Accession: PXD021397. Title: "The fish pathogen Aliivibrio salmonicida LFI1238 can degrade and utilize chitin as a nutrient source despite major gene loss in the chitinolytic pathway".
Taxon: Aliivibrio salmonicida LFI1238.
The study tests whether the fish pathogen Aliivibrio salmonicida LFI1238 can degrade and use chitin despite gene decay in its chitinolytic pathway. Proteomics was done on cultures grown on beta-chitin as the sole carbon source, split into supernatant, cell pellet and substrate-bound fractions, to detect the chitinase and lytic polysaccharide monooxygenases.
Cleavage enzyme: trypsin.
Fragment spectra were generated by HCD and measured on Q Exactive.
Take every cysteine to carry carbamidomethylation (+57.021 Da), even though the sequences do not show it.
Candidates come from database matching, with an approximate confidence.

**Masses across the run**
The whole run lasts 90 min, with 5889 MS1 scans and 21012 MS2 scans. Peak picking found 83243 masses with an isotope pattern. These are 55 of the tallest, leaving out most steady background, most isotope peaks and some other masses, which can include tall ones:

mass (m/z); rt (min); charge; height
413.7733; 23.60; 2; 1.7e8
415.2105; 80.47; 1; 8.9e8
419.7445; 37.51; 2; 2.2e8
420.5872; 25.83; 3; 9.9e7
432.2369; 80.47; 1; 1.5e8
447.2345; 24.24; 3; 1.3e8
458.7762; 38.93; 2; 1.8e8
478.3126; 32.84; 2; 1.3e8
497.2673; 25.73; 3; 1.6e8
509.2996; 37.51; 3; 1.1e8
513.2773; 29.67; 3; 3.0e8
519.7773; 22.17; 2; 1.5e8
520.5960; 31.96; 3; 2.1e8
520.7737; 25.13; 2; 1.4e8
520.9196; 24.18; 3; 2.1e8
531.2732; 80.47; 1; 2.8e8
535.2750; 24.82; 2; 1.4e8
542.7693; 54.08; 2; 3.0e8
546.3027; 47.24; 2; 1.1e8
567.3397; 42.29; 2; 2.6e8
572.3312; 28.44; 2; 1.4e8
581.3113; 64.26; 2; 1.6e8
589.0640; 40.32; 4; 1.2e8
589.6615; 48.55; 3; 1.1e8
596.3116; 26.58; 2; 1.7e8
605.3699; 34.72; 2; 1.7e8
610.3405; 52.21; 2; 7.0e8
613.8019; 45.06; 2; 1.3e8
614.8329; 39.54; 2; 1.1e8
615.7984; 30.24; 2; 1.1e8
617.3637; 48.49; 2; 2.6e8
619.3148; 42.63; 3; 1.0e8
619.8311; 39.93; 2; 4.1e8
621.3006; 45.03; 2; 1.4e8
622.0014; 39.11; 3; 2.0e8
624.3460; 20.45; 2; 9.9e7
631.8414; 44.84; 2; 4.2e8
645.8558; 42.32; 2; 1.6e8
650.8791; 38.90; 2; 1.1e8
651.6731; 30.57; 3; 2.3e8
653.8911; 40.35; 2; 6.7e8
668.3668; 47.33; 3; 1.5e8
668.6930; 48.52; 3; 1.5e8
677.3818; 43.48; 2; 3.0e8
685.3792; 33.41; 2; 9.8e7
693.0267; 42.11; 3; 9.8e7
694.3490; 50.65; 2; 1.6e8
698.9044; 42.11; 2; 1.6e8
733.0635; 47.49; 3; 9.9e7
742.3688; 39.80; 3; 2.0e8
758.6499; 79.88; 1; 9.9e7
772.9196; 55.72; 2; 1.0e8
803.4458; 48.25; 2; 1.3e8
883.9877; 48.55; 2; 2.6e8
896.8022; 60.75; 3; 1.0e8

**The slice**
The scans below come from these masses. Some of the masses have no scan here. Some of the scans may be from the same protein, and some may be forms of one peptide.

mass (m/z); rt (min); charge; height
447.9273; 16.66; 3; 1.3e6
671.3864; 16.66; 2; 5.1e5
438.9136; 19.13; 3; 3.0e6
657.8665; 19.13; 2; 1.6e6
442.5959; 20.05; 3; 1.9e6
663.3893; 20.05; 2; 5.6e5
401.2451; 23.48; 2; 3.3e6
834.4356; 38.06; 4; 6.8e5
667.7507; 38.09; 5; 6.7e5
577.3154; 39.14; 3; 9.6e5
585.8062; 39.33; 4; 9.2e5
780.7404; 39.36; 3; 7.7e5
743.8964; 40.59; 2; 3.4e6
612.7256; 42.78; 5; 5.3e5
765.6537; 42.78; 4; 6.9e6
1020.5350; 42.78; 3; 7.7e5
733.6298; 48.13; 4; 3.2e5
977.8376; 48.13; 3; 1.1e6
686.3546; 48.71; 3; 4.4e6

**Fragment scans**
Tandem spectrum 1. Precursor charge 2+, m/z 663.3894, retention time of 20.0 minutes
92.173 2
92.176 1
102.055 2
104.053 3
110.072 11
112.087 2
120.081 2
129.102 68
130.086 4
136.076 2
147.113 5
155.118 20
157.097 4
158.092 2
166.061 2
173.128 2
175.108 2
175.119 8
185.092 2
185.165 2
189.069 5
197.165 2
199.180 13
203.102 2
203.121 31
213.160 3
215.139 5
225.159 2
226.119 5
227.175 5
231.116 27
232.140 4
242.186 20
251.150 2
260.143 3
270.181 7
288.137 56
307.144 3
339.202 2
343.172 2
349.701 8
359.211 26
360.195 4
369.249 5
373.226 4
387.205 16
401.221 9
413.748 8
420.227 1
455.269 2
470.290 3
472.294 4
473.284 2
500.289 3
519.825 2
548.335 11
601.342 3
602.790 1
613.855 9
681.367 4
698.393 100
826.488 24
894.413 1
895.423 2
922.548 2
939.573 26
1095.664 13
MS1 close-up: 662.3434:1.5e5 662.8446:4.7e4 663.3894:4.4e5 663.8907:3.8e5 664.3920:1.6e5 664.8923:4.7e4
Potential peptides:
* VMGVLKPQIQGR (0.99)
Identified fragments:
175.119  y1 +R
232.140  y2 +G
360.195  y3 +Q
473.284  y4 +I
601.342  y5 +Q
698.393  y6 +P
349.701  y6++
826.488  y7 +K
413.748  y7++
939.573  y8 +L
470.290  y8++
519.825  y9++ +V
1095.664  y10 +G
548.335  y10++
613.855  y11++ +M
231.116  b2 +VM
288.137  b3 +G
387.205  b4 +V
500.289  b5 +L
158.092  y1-NH3
343.172  y3-NH3
455.269  y4-H2O
681.367  y6-NH3
922.548  y8-NH3
203.121  a2
260.143  a3
359.211  a4
472.294  a5
129.102  internal-GV-CO
157.097  internal-GV
185.165  internal-VL-CO
189.069  internal-MG
213.160  internal-VL
226.119  internal-PQ
242.186  internal-LK
270.181  internal-GVL
339.202  internal-PQI
401.221  internal-MGVL
104.053  Imm-M
112.087  Imm-R-NH3

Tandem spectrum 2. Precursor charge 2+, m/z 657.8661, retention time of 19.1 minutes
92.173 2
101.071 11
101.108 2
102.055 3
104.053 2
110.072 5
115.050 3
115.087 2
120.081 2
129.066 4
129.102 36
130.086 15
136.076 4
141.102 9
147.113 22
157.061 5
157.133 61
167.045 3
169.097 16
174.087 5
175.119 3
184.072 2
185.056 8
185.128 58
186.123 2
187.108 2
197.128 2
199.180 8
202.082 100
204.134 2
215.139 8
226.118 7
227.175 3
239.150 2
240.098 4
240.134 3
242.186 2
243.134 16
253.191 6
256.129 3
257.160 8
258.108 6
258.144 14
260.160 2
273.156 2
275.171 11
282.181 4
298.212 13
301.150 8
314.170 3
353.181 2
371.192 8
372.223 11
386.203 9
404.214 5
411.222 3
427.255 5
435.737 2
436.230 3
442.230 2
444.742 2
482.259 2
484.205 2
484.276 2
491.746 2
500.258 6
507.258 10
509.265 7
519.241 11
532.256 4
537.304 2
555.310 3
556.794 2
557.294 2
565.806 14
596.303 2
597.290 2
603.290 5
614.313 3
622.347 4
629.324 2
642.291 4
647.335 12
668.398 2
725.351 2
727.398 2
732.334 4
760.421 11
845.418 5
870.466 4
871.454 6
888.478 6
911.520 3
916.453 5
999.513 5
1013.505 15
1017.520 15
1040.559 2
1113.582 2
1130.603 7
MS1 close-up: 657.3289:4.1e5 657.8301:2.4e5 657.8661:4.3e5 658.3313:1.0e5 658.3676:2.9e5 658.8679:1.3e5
Potential peptides:
* ALIEQLKDEQK (0.99)
Identified fragments:
147.113  y1 +K
275.171  y2 +Q
404.214  y3 +E
519.241  y4 +D
647.335  y5 +K
760.421  y6 +L
888.478  y7 +Q
444.742  y7++
1017.520  y8 +E
509.265  y8++
1130.603  y9 +I
565.806  y9++
622.347  y10++ +L
185.128  b2 +AL
298.212  b3 +I
427.255  b4 +E
555.310  b5 +Q
668.398  b6 +L
911.520  b8 +KD
1040.559  b9 +E
129.102  y1-H2O
130.086  y1-NH3
257.160  y2-H2O
258.144  y2-NH3
386.203  y3-H2O
629.324  y5-H2O
870.466  y7-H2O
871.454  y7-NH3
435.737  y7-H2O++
436.230  y7-NH3++
999.513  y8-H2O
500.258  y8-H2O++
1113.582  y9-NH3
557.294  y9-NH3++
537.304  b5-H2O
157.133  a2
199.180  internal-LI-CO
215.139  internal-IE-CO
227.175  internal-LI
240.098  internal-EQ-H2O
242.186  internal-LK
243.134  internal-IE
258.108  internal-EQ
353.181  internal-IEQ-H2O
371.192  internal-IEQ
484.276  internal-LIEQ
101.071  Imm-Q
101.108  Imm-K
102.055  Imm-E
Looks chimeric with: SNVPALEACPQK (2+), giving b2 202.082, b3 301.150, y3 372.223, y4 532.256, y5 603.290, y6 732.334, y7 845.418, y8 916.453, y9 1013.505

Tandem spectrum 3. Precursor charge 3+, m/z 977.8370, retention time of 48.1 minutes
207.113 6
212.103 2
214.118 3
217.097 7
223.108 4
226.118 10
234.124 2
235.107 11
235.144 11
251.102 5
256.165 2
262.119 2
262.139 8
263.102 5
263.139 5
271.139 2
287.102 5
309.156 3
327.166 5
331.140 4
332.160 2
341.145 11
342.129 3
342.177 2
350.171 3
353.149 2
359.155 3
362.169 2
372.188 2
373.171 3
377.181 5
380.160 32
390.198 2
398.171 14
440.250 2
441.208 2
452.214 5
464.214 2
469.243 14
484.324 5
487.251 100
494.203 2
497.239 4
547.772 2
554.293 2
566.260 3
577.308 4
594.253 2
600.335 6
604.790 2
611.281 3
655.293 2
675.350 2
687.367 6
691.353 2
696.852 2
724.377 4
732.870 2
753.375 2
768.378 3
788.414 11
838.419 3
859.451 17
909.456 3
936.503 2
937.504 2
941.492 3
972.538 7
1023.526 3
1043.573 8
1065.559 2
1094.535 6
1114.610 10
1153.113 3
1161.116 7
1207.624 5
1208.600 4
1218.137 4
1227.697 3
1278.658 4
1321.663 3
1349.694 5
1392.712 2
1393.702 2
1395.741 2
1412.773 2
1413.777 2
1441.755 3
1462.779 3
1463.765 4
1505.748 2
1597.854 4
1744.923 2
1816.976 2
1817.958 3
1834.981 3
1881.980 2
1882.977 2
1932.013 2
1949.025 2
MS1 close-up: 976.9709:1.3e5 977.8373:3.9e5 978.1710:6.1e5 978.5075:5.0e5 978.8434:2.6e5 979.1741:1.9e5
Potential peptides:
* FSYVNPTQIHFGQGQIAAIATSIPQDK (0.99)
Identified fragments:
262.139  y2 +DK
390.198  y3 +Q
487.251  y4 +P
600.335  y5 +I
687.367  y6 +S
788.414  y7 +T
859.451  y8 +A
972.538  y9 +I
1043.573  y10 +A
1114.610  y11 +A
1227.697  y12 +I
1412.773  y14 +GQ
1597.854  y16 +GQ
1744.923  y17 +F
1881.980  y18 +H
941.492  y18++
1161.116  y22++
1218.137  y23++ +N
1392.712  y26++ +SYV
235.107  b2 +FS
398.171  b3 +Y
497.239  b4 +V
611.281  b5 +N
909.456  b16++
372.188  y3-H2O
373.171  y3-NH3
469.243  y4-H2O
1395.741  y14-NH3
217.097  b2-H2O
380.160  b3-H2O
594.253  b5-NH3
207.113  a2
212.103  internal-NP
214.118  internal-VN
223.108  internal-SY-CO
226.118  internal-PQ
235.144  internal-YV-CO
251.102  internal-SY
256.165  internal-IAA
263.139  internal-YV
309.156  internal-PTQ-H2O
327.166  internal-PTQ
332.160  internal-SYV-H2O
341.145  internal-PQD
350.171  internal-SYV
377.181  internal-YVN
440.250  internal-PTQI
441.208  internal-NPTQ
464.214  internal-SYVN
577.308  internal-PTQIH
724.377  internal-PTQIHF
1413.777  y14 isotope
1882.977  y18 isotope

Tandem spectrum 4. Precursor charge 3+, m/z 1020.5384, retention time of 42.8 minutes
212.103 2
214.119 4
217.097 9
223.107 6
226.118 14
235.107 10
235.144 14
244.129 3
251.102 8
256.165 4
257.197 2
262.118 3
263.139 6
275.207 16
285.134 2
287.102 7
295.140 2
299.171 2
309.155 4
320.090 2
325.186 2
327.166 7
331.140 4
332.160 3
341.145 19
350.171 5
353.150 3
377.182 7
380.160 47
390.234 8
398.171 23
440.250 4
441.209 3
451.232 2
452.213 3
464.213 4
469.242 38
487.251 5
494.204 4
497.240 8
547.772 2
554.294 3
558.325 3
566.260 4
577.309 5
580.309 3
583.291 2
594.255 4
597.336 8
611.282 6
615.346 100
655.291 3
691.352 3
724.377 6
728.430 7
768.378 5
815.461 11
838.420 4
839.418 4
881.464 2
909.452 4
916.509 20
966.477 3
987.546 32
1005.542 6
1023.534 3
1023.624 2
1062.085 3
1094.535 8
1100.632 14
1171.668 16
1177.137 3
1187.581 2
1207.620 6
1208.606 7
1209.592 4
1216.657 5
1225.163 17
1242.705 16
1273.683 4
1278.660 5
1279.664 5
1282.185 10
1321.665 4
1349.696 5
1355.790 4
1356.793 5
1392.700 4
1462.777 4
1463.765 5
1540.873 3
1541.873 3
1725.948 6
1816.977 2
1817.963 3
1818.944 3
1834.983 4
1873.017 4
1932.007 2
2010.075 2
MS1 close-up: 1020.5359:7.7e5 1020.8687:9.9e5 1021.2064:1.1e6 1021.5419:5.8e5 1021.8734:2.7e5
Relative to scan 3, this peptide measures about 128.10 Da heavier. Shared peaks include that scan's b2, b3, b4, b5 and b16++. Shifted by that mass: scan 3's y2 to 390.234 (y3 here), y4 to 615.346 (y5 here), y5 to 728.430 (y6 here), y6 to 815.461 (y7 here), y7 to 916.509 (y8 here).
Potential peptides:
* FSYVNPTQIHFGQGQIAAIATSIPQDKK (0.99)
Identified fragments:
275.207  y2 +KK
390.234  y3 +D
615.346  y5 +PQ
728.430  y6 +I
815.461  y7 +S
916.509  y8 +T
987.546  y9 +A
1100.632  y10 +I
1171.668  y11 +A
1242.705  y12 +A
1355.790  y13 +I
1540.873  y15 +GQ
1725.948  y17 +GQ
1873.017  y18 +F
2010.075  y19 +H
1005.542  y19++
1062.085  y20++ +I
1225.163  y23++ +PTQ
1282.185  y24++ +N
235.107  b2 +FS
398.171  b3 +Y
497.240  b4 +V
611.282  b5 +N
1187.581  b10
909.452  b16++
257.197  y2-H2O
597.336  y5-H2O
299.171  y5-H2O++
1216.657  y23-NH3++
217.097  b2-H2O
380.160  b3-H2O
594.255  b5-NH3
469.242  a4
583.291  a5
212.103  internal-NP
214.119  internal-VN
223.107  internal-SY-CO
226.118  internal-PQ
235.144  internal-YV-CO
244.129  internal-DK
251.102  internal-SY
256.165  internal-IAA
263.139  internal-YV
285.134  internal-HF
309.155  internal-PTQ-H2O
327.166  internal-PTQ
332.160  internal-SYV-H2O
341.145  internal-PQD
350.171  internal-SYV
377.182  internal-YVN
440.250  internal-PTQI
441.209  internal-NPTQ
464.213  internal-SYVN
577.309  internal-PTQIH
724.377  internal-PTQIHF
1356.793  y13 isotope
1541.873  y15 isotope

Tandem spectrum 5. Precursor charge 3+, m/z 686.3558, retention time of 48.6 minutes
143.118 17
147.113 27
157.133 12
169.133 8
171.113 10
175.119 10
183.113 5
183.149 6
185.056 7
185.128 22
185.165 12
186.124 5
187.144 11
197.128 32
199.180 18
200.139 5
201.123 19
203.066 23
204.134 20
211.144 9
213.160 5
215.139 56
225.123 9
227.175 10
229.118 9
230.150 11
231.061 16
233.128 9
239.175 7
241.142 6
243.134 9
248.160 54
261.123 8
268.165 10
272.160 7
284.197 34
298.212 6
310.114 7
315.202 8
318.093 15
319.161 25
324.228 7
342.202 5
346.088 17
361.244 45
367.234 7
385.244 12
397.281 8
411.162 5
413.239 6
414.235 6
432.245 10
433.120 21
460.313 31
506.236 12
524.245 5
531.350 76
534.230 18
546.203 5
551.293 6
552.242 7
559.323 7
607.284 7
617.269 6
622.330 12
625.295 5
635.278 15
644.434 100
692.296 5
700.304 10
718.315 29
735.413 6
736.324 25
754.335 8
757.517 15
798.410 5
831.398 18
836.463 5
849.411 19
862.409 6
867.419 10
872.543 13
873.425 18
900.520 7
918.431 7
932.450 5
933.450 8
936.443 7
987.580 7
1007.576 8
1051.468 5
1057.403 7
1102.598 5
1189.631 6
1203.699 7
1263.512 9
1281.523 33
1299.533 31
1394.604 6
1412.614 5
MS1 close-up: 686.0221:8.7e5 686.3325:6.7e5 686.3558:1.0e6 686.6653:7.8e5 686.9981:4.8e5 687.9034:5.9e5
Potential peptides:
* EIDGHTTLSDDDIIAVLTK selected as M+1 (0.99)
Identified fragments:
147.113  y1 +K
248.160  y2 +T
361.244  y3 +L
460.313  y4 +V
531.350  y5 +A
644.434  y6 +I
757.517  y7 +I
872.543  y8 +D
987.580  y9 +D
1102.598  y10 +D
1189.631  y11 +S
243.134  b2 +EI
552.242  b5 +DGH
754.335  b7 +TT
867.419  b8 +L
1299.533  b12
1412.614  b13 +I
230.150  y2-H2O
225.123  b2-H2O
534.230  b5-H2O
635.278  b6-H2O
736.324  b7-H2O
849.411  b8-H2O
936.443  b9-H2O
1051.468  b10-H2O
1281.523  b12-H2O
1394.604  b13-H2O
215.139  a2
524.245  a5
143.118  internal-AV-CO
157.133  internal-IA-CO
171.113  internal-AV
183.113  internal-LS-H2O
185.056  internal-SD-H2O
185.128  internal-IA
185.165  internal-VL-CO
199.180  internal-II-CO
201.123  internal-LS
203.066  internal-SD
213.160  internal-VL
227.175  internal-II
229.118  internal-ID
231.061  internal-DD
284.197  internal-IAV
298.212  internal-IIA
310.114  internal-DGH
318.093  internal-SDD
342.202  internal-DII
346.088  internal-DDD
385.244  internal-AVLT
397.281  internal-IIAV
411.162  internal-DGHT
413.239  internal-DIIA
433.120  internal-SDDD

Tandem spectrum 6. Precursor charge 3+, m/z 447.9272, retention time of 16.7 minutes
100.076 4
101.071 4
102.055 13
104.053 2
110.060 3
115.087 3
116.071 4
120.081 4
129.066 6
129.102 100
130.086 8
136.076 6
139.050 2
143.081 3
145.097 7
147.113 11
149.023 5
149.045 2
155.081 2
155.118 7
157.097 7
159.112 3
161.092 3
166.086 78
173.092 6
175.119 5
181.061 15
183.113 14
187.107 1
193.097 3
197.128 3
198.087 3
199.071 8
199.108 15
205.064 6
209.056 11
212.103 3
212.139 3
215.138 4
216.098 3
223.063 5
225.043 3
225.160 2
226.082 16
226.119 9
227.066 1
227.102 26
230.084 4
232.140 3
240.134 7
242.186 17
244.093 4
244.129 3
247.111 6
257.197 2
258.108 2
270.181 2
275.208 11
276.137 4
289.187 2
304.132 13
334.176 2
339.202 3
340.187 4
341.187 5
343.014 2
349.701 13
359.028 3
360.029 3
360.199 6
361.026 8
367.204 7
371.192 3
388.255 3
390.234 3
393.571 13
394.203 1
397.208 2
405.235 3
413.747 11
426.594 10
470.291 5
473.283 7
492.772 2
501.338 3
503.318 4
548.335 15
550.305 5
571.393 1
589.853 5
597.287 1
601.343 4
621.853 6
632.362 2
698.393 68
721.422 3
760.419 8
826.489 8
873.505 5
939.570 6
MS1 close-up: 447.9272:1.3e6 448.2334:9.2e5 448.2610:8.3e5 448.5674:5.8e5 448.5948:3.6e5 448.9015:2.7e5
Against scan 1, the neutral mass is about 16.00 Da heavier. Recurring here: scan 1's y5, y6, y6++, y7, y7++, y8, y8++ and y10++. Shifted by that mass, divided by the ion's charge: scan 1's b2 to 247.111, b3 to 304.132, y11++ to 621.853.
Potential peptides:
* VM[Oxidation]GVLKPQIQGR (0.99)
Identified fragments:
175.119  y1 +R
232.140  y2 +G
360.199  y3 +Q
473.283  y4 +I
601.343  y5 +Q
698.393  y6 +P
349.701  y6++
826.489  y7 +K
413.747  y7++
939.570  y8 +L
470.291  y8++
548.335  y10++ +GV
621.853  y11++ +M[Oxidation]
247.111  b2 +VM[Oxidation]
304.132  b3 +G
341.187  y6-NH3++
405.235  y7-NH3++
589.853  y11-CH4SO++
183.113  b2-CH4SO
240.134  b3-CH4SO
339.202  b4-CH4SO
276.137  a3
426.594  precursor-CH4SO+++
270.181  internal-GVL
101.071  Imm-Q
104.053  Imm-M
Looks chimeric with: ENPEIGAELDKK (3+), giving y1 147.113, b2 244.093, y2 275.208, y3 390.234, y4 503.318, y5 632.362, y7 760.419, y8 873.505

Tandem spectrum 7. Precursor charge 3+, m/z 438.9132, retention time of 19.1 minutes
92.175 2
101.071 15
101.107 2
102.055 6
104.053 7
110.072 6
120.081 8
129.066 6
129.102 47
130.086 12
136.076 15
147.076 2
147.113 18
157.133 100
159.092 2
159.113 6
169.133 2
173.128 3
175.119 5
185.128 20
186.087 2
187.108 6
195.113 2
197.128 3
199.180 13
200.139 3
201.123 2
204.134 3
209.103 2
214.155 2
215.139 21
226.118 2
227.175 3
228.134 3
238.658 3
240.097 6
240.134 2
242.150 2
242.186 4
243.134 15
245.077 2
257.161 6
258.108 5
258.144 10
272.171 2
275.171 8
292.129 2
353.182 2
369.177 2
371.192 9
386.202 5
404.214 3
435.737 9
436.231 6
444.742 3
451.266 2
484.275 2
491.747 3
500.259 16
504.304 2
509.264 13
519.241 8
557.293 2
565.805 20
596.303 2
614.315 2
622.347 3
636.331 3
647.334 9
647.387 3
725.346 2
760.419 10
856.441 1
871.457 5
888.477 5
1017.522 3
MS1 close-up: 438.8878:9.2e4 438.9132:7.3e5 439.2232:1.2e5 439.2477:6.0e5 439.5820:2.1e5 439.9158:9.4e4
The same neutral mass as scan 2, in a different charge state and at about the same time. Shared peaks include scan 2's y5, y6, y7, y7++, y8, y8++, y9++ and y10++.
Potential peptides:
* ALIEQLKDEQK (0.99)
Identified fragments:
147.113  y1 +K
275.171  y2 +Q
404.214  y3 +E
519.241  y4 +D
647.334  y5 +K
760.419  y6 +L
888.477  y7 +Q
444.742  y7++
1017.522  y8 +E
509.264  y8++
565.805  y9++ +I
622.347  y10++ +L
185.128  b2 +AL
129.102  y1-H2O
130.086  y1-NH3
257.161  y2-H2O
258.144  y2-NH3
386.202  y3-H2O
871.457  y7-NH3
435.737  y7-H2O++
436.231  y7-NH3++
500.259  y8-H2O++
557.293  y9-NH3++
157.133  a2
199.180  internal-LI-CO
214.155  internal-QL-CO
215.139  internal-IE-CO
227.175  internal-LI
240.097  internal-EQ-H2O
242.150  internal-QL
242.186  internal-LK
243.134  internal-IE
245.077  internal-DE
258.108  internal-EQ
353.182  internal-IEQ-H2O
371.192  internal-IEQ
484.275  internal-LIEQ
101.071  Imm-Q
101.107  Imm-K
102.055  Imm-E

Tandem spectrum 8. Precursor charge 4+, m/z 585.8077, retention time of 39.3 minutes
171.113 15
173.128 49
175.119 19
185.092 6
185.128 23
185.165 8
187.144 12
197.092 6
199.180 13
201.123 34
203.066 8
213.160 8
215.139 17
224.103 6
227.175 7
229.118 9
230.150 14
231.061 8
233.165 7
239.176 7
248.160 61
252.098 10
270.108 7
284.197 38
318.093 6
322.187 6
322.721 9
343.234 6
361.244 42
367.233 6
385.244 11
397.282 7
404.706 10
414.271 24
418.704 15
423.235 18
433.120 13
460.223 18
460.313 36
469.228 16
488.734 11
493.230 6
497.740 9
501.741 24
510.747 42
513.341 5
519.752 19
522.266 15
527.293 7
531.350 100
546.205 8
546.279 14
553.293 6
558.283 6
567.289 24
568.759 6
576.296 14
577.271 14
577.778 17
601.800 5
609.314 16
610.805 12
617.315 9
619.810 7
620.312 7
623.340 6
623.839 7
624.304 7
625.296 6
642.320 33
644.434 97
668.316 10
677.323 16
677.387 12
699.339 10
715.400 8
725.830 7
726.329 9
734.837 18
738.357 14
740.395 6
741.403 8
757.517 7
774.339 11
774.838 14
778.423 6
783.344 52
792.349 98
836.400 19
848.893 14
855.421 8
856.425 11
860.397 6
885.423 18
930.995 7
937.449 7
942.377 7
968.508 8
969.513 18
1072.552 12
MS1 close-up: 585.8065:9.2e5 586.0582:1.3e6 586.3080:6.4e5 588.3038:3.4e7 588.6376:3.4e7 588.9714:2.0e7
Potential peptides:
* QREIDGHTTLSDDDIIAVLTK (0.99)
Identified fragments:
248.160  y2 +TK
361.244  y3 +L
460.313  y4 +V
531.350  y5 +A
644.434  y6 +I
322.721  y6++
757.517  y7 +I
527.293  b4
642.320  b5 +D
699.339  b6 +G
836.400  b7 +H
418.704  b7++
937.449  b8 +T
469.228  b8++
519.752  b9++ +T
576.296  b10++ +L
619.810  b11++ +S
677.323  b12++ +D
734.837  b13++ +D
792.349  b14++ +D
848.893  b15++ +I
230.150  y2-H2O
343.234  y3-H2O
513.341  y5-H2O
624.304  b5-H2O
625.296  b5-NH3
460.223  b8-H2O++
510.747  b9-H2O++
567.289  b10-H2O++
610.805  b11-H2O++
668.316  b12-H2O++
725.830  b13-H2O++
726.329  b13-NH3++
783.344  b14-H2O++
171.113  internal-AV
185.128  internal-IA
185.165  internal-VL-CO
187.144  internal-TL-CO
199.180  internal-II-CO
203.066  internal-SD
213.160  internal-VL
215.139  internal-TL
227.175  internal-II
229.118  internal-ID
231.061  internal-DD
284.197  internal-IAV
318.093  internal-SDD
385.244  internal-AVLT
397.282  internal-IIAV
433.120  internal-SDDD
620.312  b11++ isotope
Looks chimeric with: SIIDYYPGLK (2+), giving b2 201.123, y4 414.271, y6 740.395, y7 855.421, y8 968.508

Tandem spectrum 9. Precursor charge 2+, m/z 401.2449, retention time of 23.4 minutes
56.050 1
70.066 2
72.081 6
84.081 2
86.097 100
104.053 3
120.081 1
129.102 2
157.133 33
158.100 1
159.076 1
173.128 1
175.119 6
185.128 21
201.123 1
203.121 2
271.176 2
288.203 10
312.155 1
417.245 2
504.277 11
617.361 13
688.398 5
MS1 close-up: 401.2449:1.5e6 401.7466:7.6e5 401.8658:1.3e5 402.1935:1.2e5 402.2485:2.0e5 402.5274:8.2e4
Potential peptides:
* LALSEIR (0.99)
Identified fragments:
175.119  y1 +R
288.203  y2 +I
417.245  y3 +E
504.277  y4 +S
617.361  y5 +L
688.398  y6 +A
185.128  b2 +LA
271.176  y2-NH3
157.133  a2
173.128  internal-LS-CO
201.123  internal-LS
86.097  Imm-L/I

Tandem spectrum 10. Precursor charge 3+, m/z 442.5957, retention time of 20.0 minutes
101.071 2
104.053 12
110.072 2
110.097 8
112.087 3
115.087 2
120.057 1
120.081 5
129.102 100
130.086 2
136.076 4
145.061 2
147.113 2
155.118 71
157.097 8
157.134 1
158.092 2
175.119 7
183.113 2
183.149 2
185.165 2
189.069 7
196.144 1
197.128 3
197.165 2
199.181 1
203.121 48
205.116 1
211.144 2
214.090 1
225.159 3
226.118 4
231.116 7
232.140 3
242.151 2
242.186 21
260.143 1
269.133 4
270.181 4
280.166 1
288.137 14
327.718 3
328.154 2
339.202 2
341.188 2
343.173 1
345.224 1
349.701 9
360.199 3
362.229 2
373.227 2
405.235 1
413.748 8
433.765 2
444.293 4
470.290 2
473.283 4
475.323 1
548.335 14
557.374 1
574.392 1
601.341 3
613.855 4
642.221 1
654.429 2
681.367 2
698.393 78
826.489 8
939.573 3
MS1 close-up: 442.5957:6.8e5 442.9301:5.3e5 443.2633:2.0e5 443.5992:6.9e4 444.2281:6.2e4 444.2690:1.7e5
The same neutral mass as scan 1, at another charge and at about the same time. Recurring here: that scan's y6, y6++, y7, y7++, y8, y8++, y10++ and y11++.
Potential peptides:
* VMGVLKPQIQGR (0.99)
Identified fragments:
175.119  y1 +R
232.140  y2 +G
360.199  y3 +Q
473.283  y4 +I
601.341  y5 +Q
698.393  y6 +P
349.701  y6++
826.489  y7 +K
413.748  y7++
939.573  y8 +L
470.290  y8++
548.335  y10++ +GV
613.855  y11++ +M
231.116  b2 +VM
288.137  b3 +G
158.092  y1-NH3
343.173  y3-NH3
681.367  y6-NH3
341.188  y6-NH3++
405.235  y7-NH3++
203.121  a2
260.143  a3
129.102  internal-GV-CO
157.097  internal-GV
189.069  internal-MG
226.118  internal-PQ
242.151  internal-QI
242.186  internal-LK
270.181  internal-GVL
339.202  internal-PQI
101.071  Imm-Q
104.053  Imm-M
112.087  Imm-R-NH3

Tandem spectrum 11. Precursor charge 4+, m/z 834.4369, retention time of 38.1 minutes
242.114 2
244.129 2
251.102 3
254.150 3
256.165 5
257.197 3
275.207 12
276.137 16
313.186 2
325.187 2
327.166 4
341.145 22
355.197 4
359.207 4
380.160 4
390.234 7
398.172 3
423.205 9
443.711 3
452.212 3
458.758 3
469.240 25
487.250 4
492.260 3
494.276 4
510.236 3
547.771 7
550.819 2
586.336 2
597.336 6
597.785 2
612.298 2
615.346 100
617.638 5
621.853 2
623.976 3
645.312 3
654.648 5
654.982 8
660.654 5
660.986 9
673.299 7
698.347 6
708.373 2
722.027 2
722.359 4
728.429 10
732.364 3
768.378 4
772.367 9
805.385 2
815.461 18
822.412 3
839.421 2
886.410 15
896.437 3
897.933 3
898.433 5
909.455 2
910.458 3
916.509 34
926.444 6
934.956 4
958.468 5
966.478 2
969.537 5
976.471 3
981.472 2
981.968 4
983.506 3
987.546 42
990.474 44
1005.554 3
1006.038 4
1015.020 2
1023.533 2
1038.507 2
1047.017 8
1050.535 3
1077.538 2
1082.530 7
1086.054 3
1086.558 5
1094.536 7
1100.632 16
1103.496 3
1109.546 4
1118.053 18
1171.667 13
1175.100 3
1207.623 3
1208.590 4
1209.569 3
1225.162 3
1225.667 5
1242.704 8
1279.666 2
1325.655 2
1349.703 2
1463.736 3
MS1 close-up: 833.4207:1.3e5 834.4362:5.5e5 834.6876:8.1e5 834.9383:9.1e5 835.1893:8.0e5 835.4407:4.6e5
Compared with scan 4, this peptide measures about 275.13 Da heavier. The peaks in common include scan 4's y6, y7, y8, y9, y10, y11, y12 and y23++. Shifted by that mass, divided by the ion's charge: that scan's b2 to 510.236 (b4 here), b3 to 673.299 (b5 here), b4 to 772.367 (b6 here), b5 to 886.410 (b7 here), b16++ to 1047.017 (b18++ here).
Potential peptides:
* M[Oxidation]KFSYVNPTQIHFGQGQIAAIATSIPQDKK (0.99)
Identified fragments:
275.207  y2 +KK
390.234  y3 +D
615.346  y5 +PQ
728.429  y6 +I
815.461  y7 +S
916.509  y8 +T
458.758  y8++
987.546  y9 +A
494.276  y9++
1100.632  y10 +I
550.819  y10++
1171.667  y11 +A
586.336  y11++
1242.704  y12 +A
621.853  y12++
1225.162  y23++
276.137  b2 +M[Oxidation]K
423.205  b3 +F
510.236  b4 +S
673.299  b5 +Y
772.367  b6 +V
886.410  b7 +N
443.711  b7++
1325.655  b11
897.933  b15++
926.444  b16++ +G
990.474  b17++ +Q
660.654  b17+++
1047.017  b18++ +I
698.347  b18+++
1082.530  b19++ +A
722.027  b19+++
1118.053  b20++ +A
257.197  y2-H2O
597.336  y5-H2O
969.537  y9-H2O
1225.667  y12-NH3
359.207  b3-CH4SO
708.373  b6-CH4SO
822.412  b7-CH4SO
597.785  b10-H2O++
981.472  b17-H2O++
981.968  b17-NH3++
1038.507  b18-NH3++
1109.546  b20-NH3++
244.129  internal-DK
251.102  internal-SY
256.165  internal-IAA
313.186  internal-QIA
327.166  internal-PTQ
341.145  internal-PQD
380.160  internal-FSY-H2O
398.172  internal-FSY
469.240  internal-PQDK
660.986  b17+++ isotope
722.359  b19+++ isotope
898.433  b15++ isotope

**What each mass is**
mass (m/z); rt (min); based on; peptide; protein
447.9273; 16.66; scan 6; VM[Oxidation]GVLKPQIQGR; Glutamyl-tRNA amidotransferase (B6EM16)
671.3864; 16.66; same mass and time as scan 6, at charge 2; VM[Oxidation]GVLKPQIQGR; Glutamyl-tRNA amidotransferase (B6EM16)
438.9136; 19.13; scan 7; ALIEQLKDEQK; Glutamyl-tRNA amidotransferase (B6EM16)
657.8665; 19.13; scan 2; ALIEQLKDEQK; Glutamyl-tRNA amidotransferase (B6EM16)
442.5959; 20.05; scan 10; VMGVLKPQIQGR; Glutamyl-tRNA amidotransferase (B6EM16)
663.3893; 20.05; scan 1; VMGVLKPQIQGR; Glutamyl-tRNA amidotransferase (B6EM16)
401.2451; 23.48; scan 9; LALSEIR; Glutamyl-tRNA amidotransferase (B6EM16)
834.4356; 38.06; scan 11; M[Oxidation]KFSYVNPTQIHFGQGQIAAIATSIPQDKK; Iron-containing alcohol dehydrogenase (B6EJ51)
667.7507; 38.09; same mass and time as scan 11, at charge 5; M[Oxidation]KFSYVNPTQIHFGQGQIAAIATSIPQDKK; Iron-containing alcohol dehydrogenase (B6EJ51)
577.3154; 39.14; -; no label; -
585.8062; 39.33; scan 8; QREIDGHTTLSDDDIIAVLTK; Glutamyl-tRNA amidotransferase (B6EM16)
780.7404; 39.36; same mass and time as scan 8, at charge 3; QREIDGHTTLSDDDIIAVLTK; Glutamyl-tRNA amidotransferase (B6EM16)
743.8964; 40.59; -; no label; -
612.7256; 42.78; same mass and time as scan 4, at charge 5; FSYVNPTQIHFGQGQIAAIATSIPQDKK; Iron-containing alcohol dehydrogenase (B6EJ51)
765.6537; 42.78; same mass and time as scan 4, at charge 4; FSYVNPTQIHFGQGQIAAIATSIPQDKK; Iron-containing alcohol dehydrogenase (B6EJ51)
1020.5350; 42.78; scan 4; FSYVNPTQIHFGQGQIAAIATSIPQDKK; Iron-containing alcohol dehydrogenase (B6EJ51)
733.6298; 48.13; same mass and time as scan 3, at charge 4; FSYVNPTQIHFGQGQIAAIATSIPQDK; Iron-containing alcohol dehydrogenase (B6EJ51)
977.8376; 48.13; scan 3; FSYVNPTQIHFGQGQIAAIATSIPQDK; Iron-containing alcohol dehydrogenase (B6EJ51)
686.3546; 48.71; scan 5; EIDGHTTLSDDDIIAVLTK selected as M+1; Glutamyl-tRNA amidotransferase (B6EM16)

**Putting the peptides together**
- Scans 1, 2, 5, 6, 7, 8, 9 and 10: 5 peptides of Glutamyl-tRNA amidotransferase (VSAL_I2695, B6EM16). These scans cover residues 2-12, 28-55 and 121-132 of its 147 residues.
- Scans 3, 4 and 11: 3 peptides of Iron-containing alcohol dehydrogenase (VSAL_I1094, B6EJ51). These scans cover residues 1-30 of its 382 residues.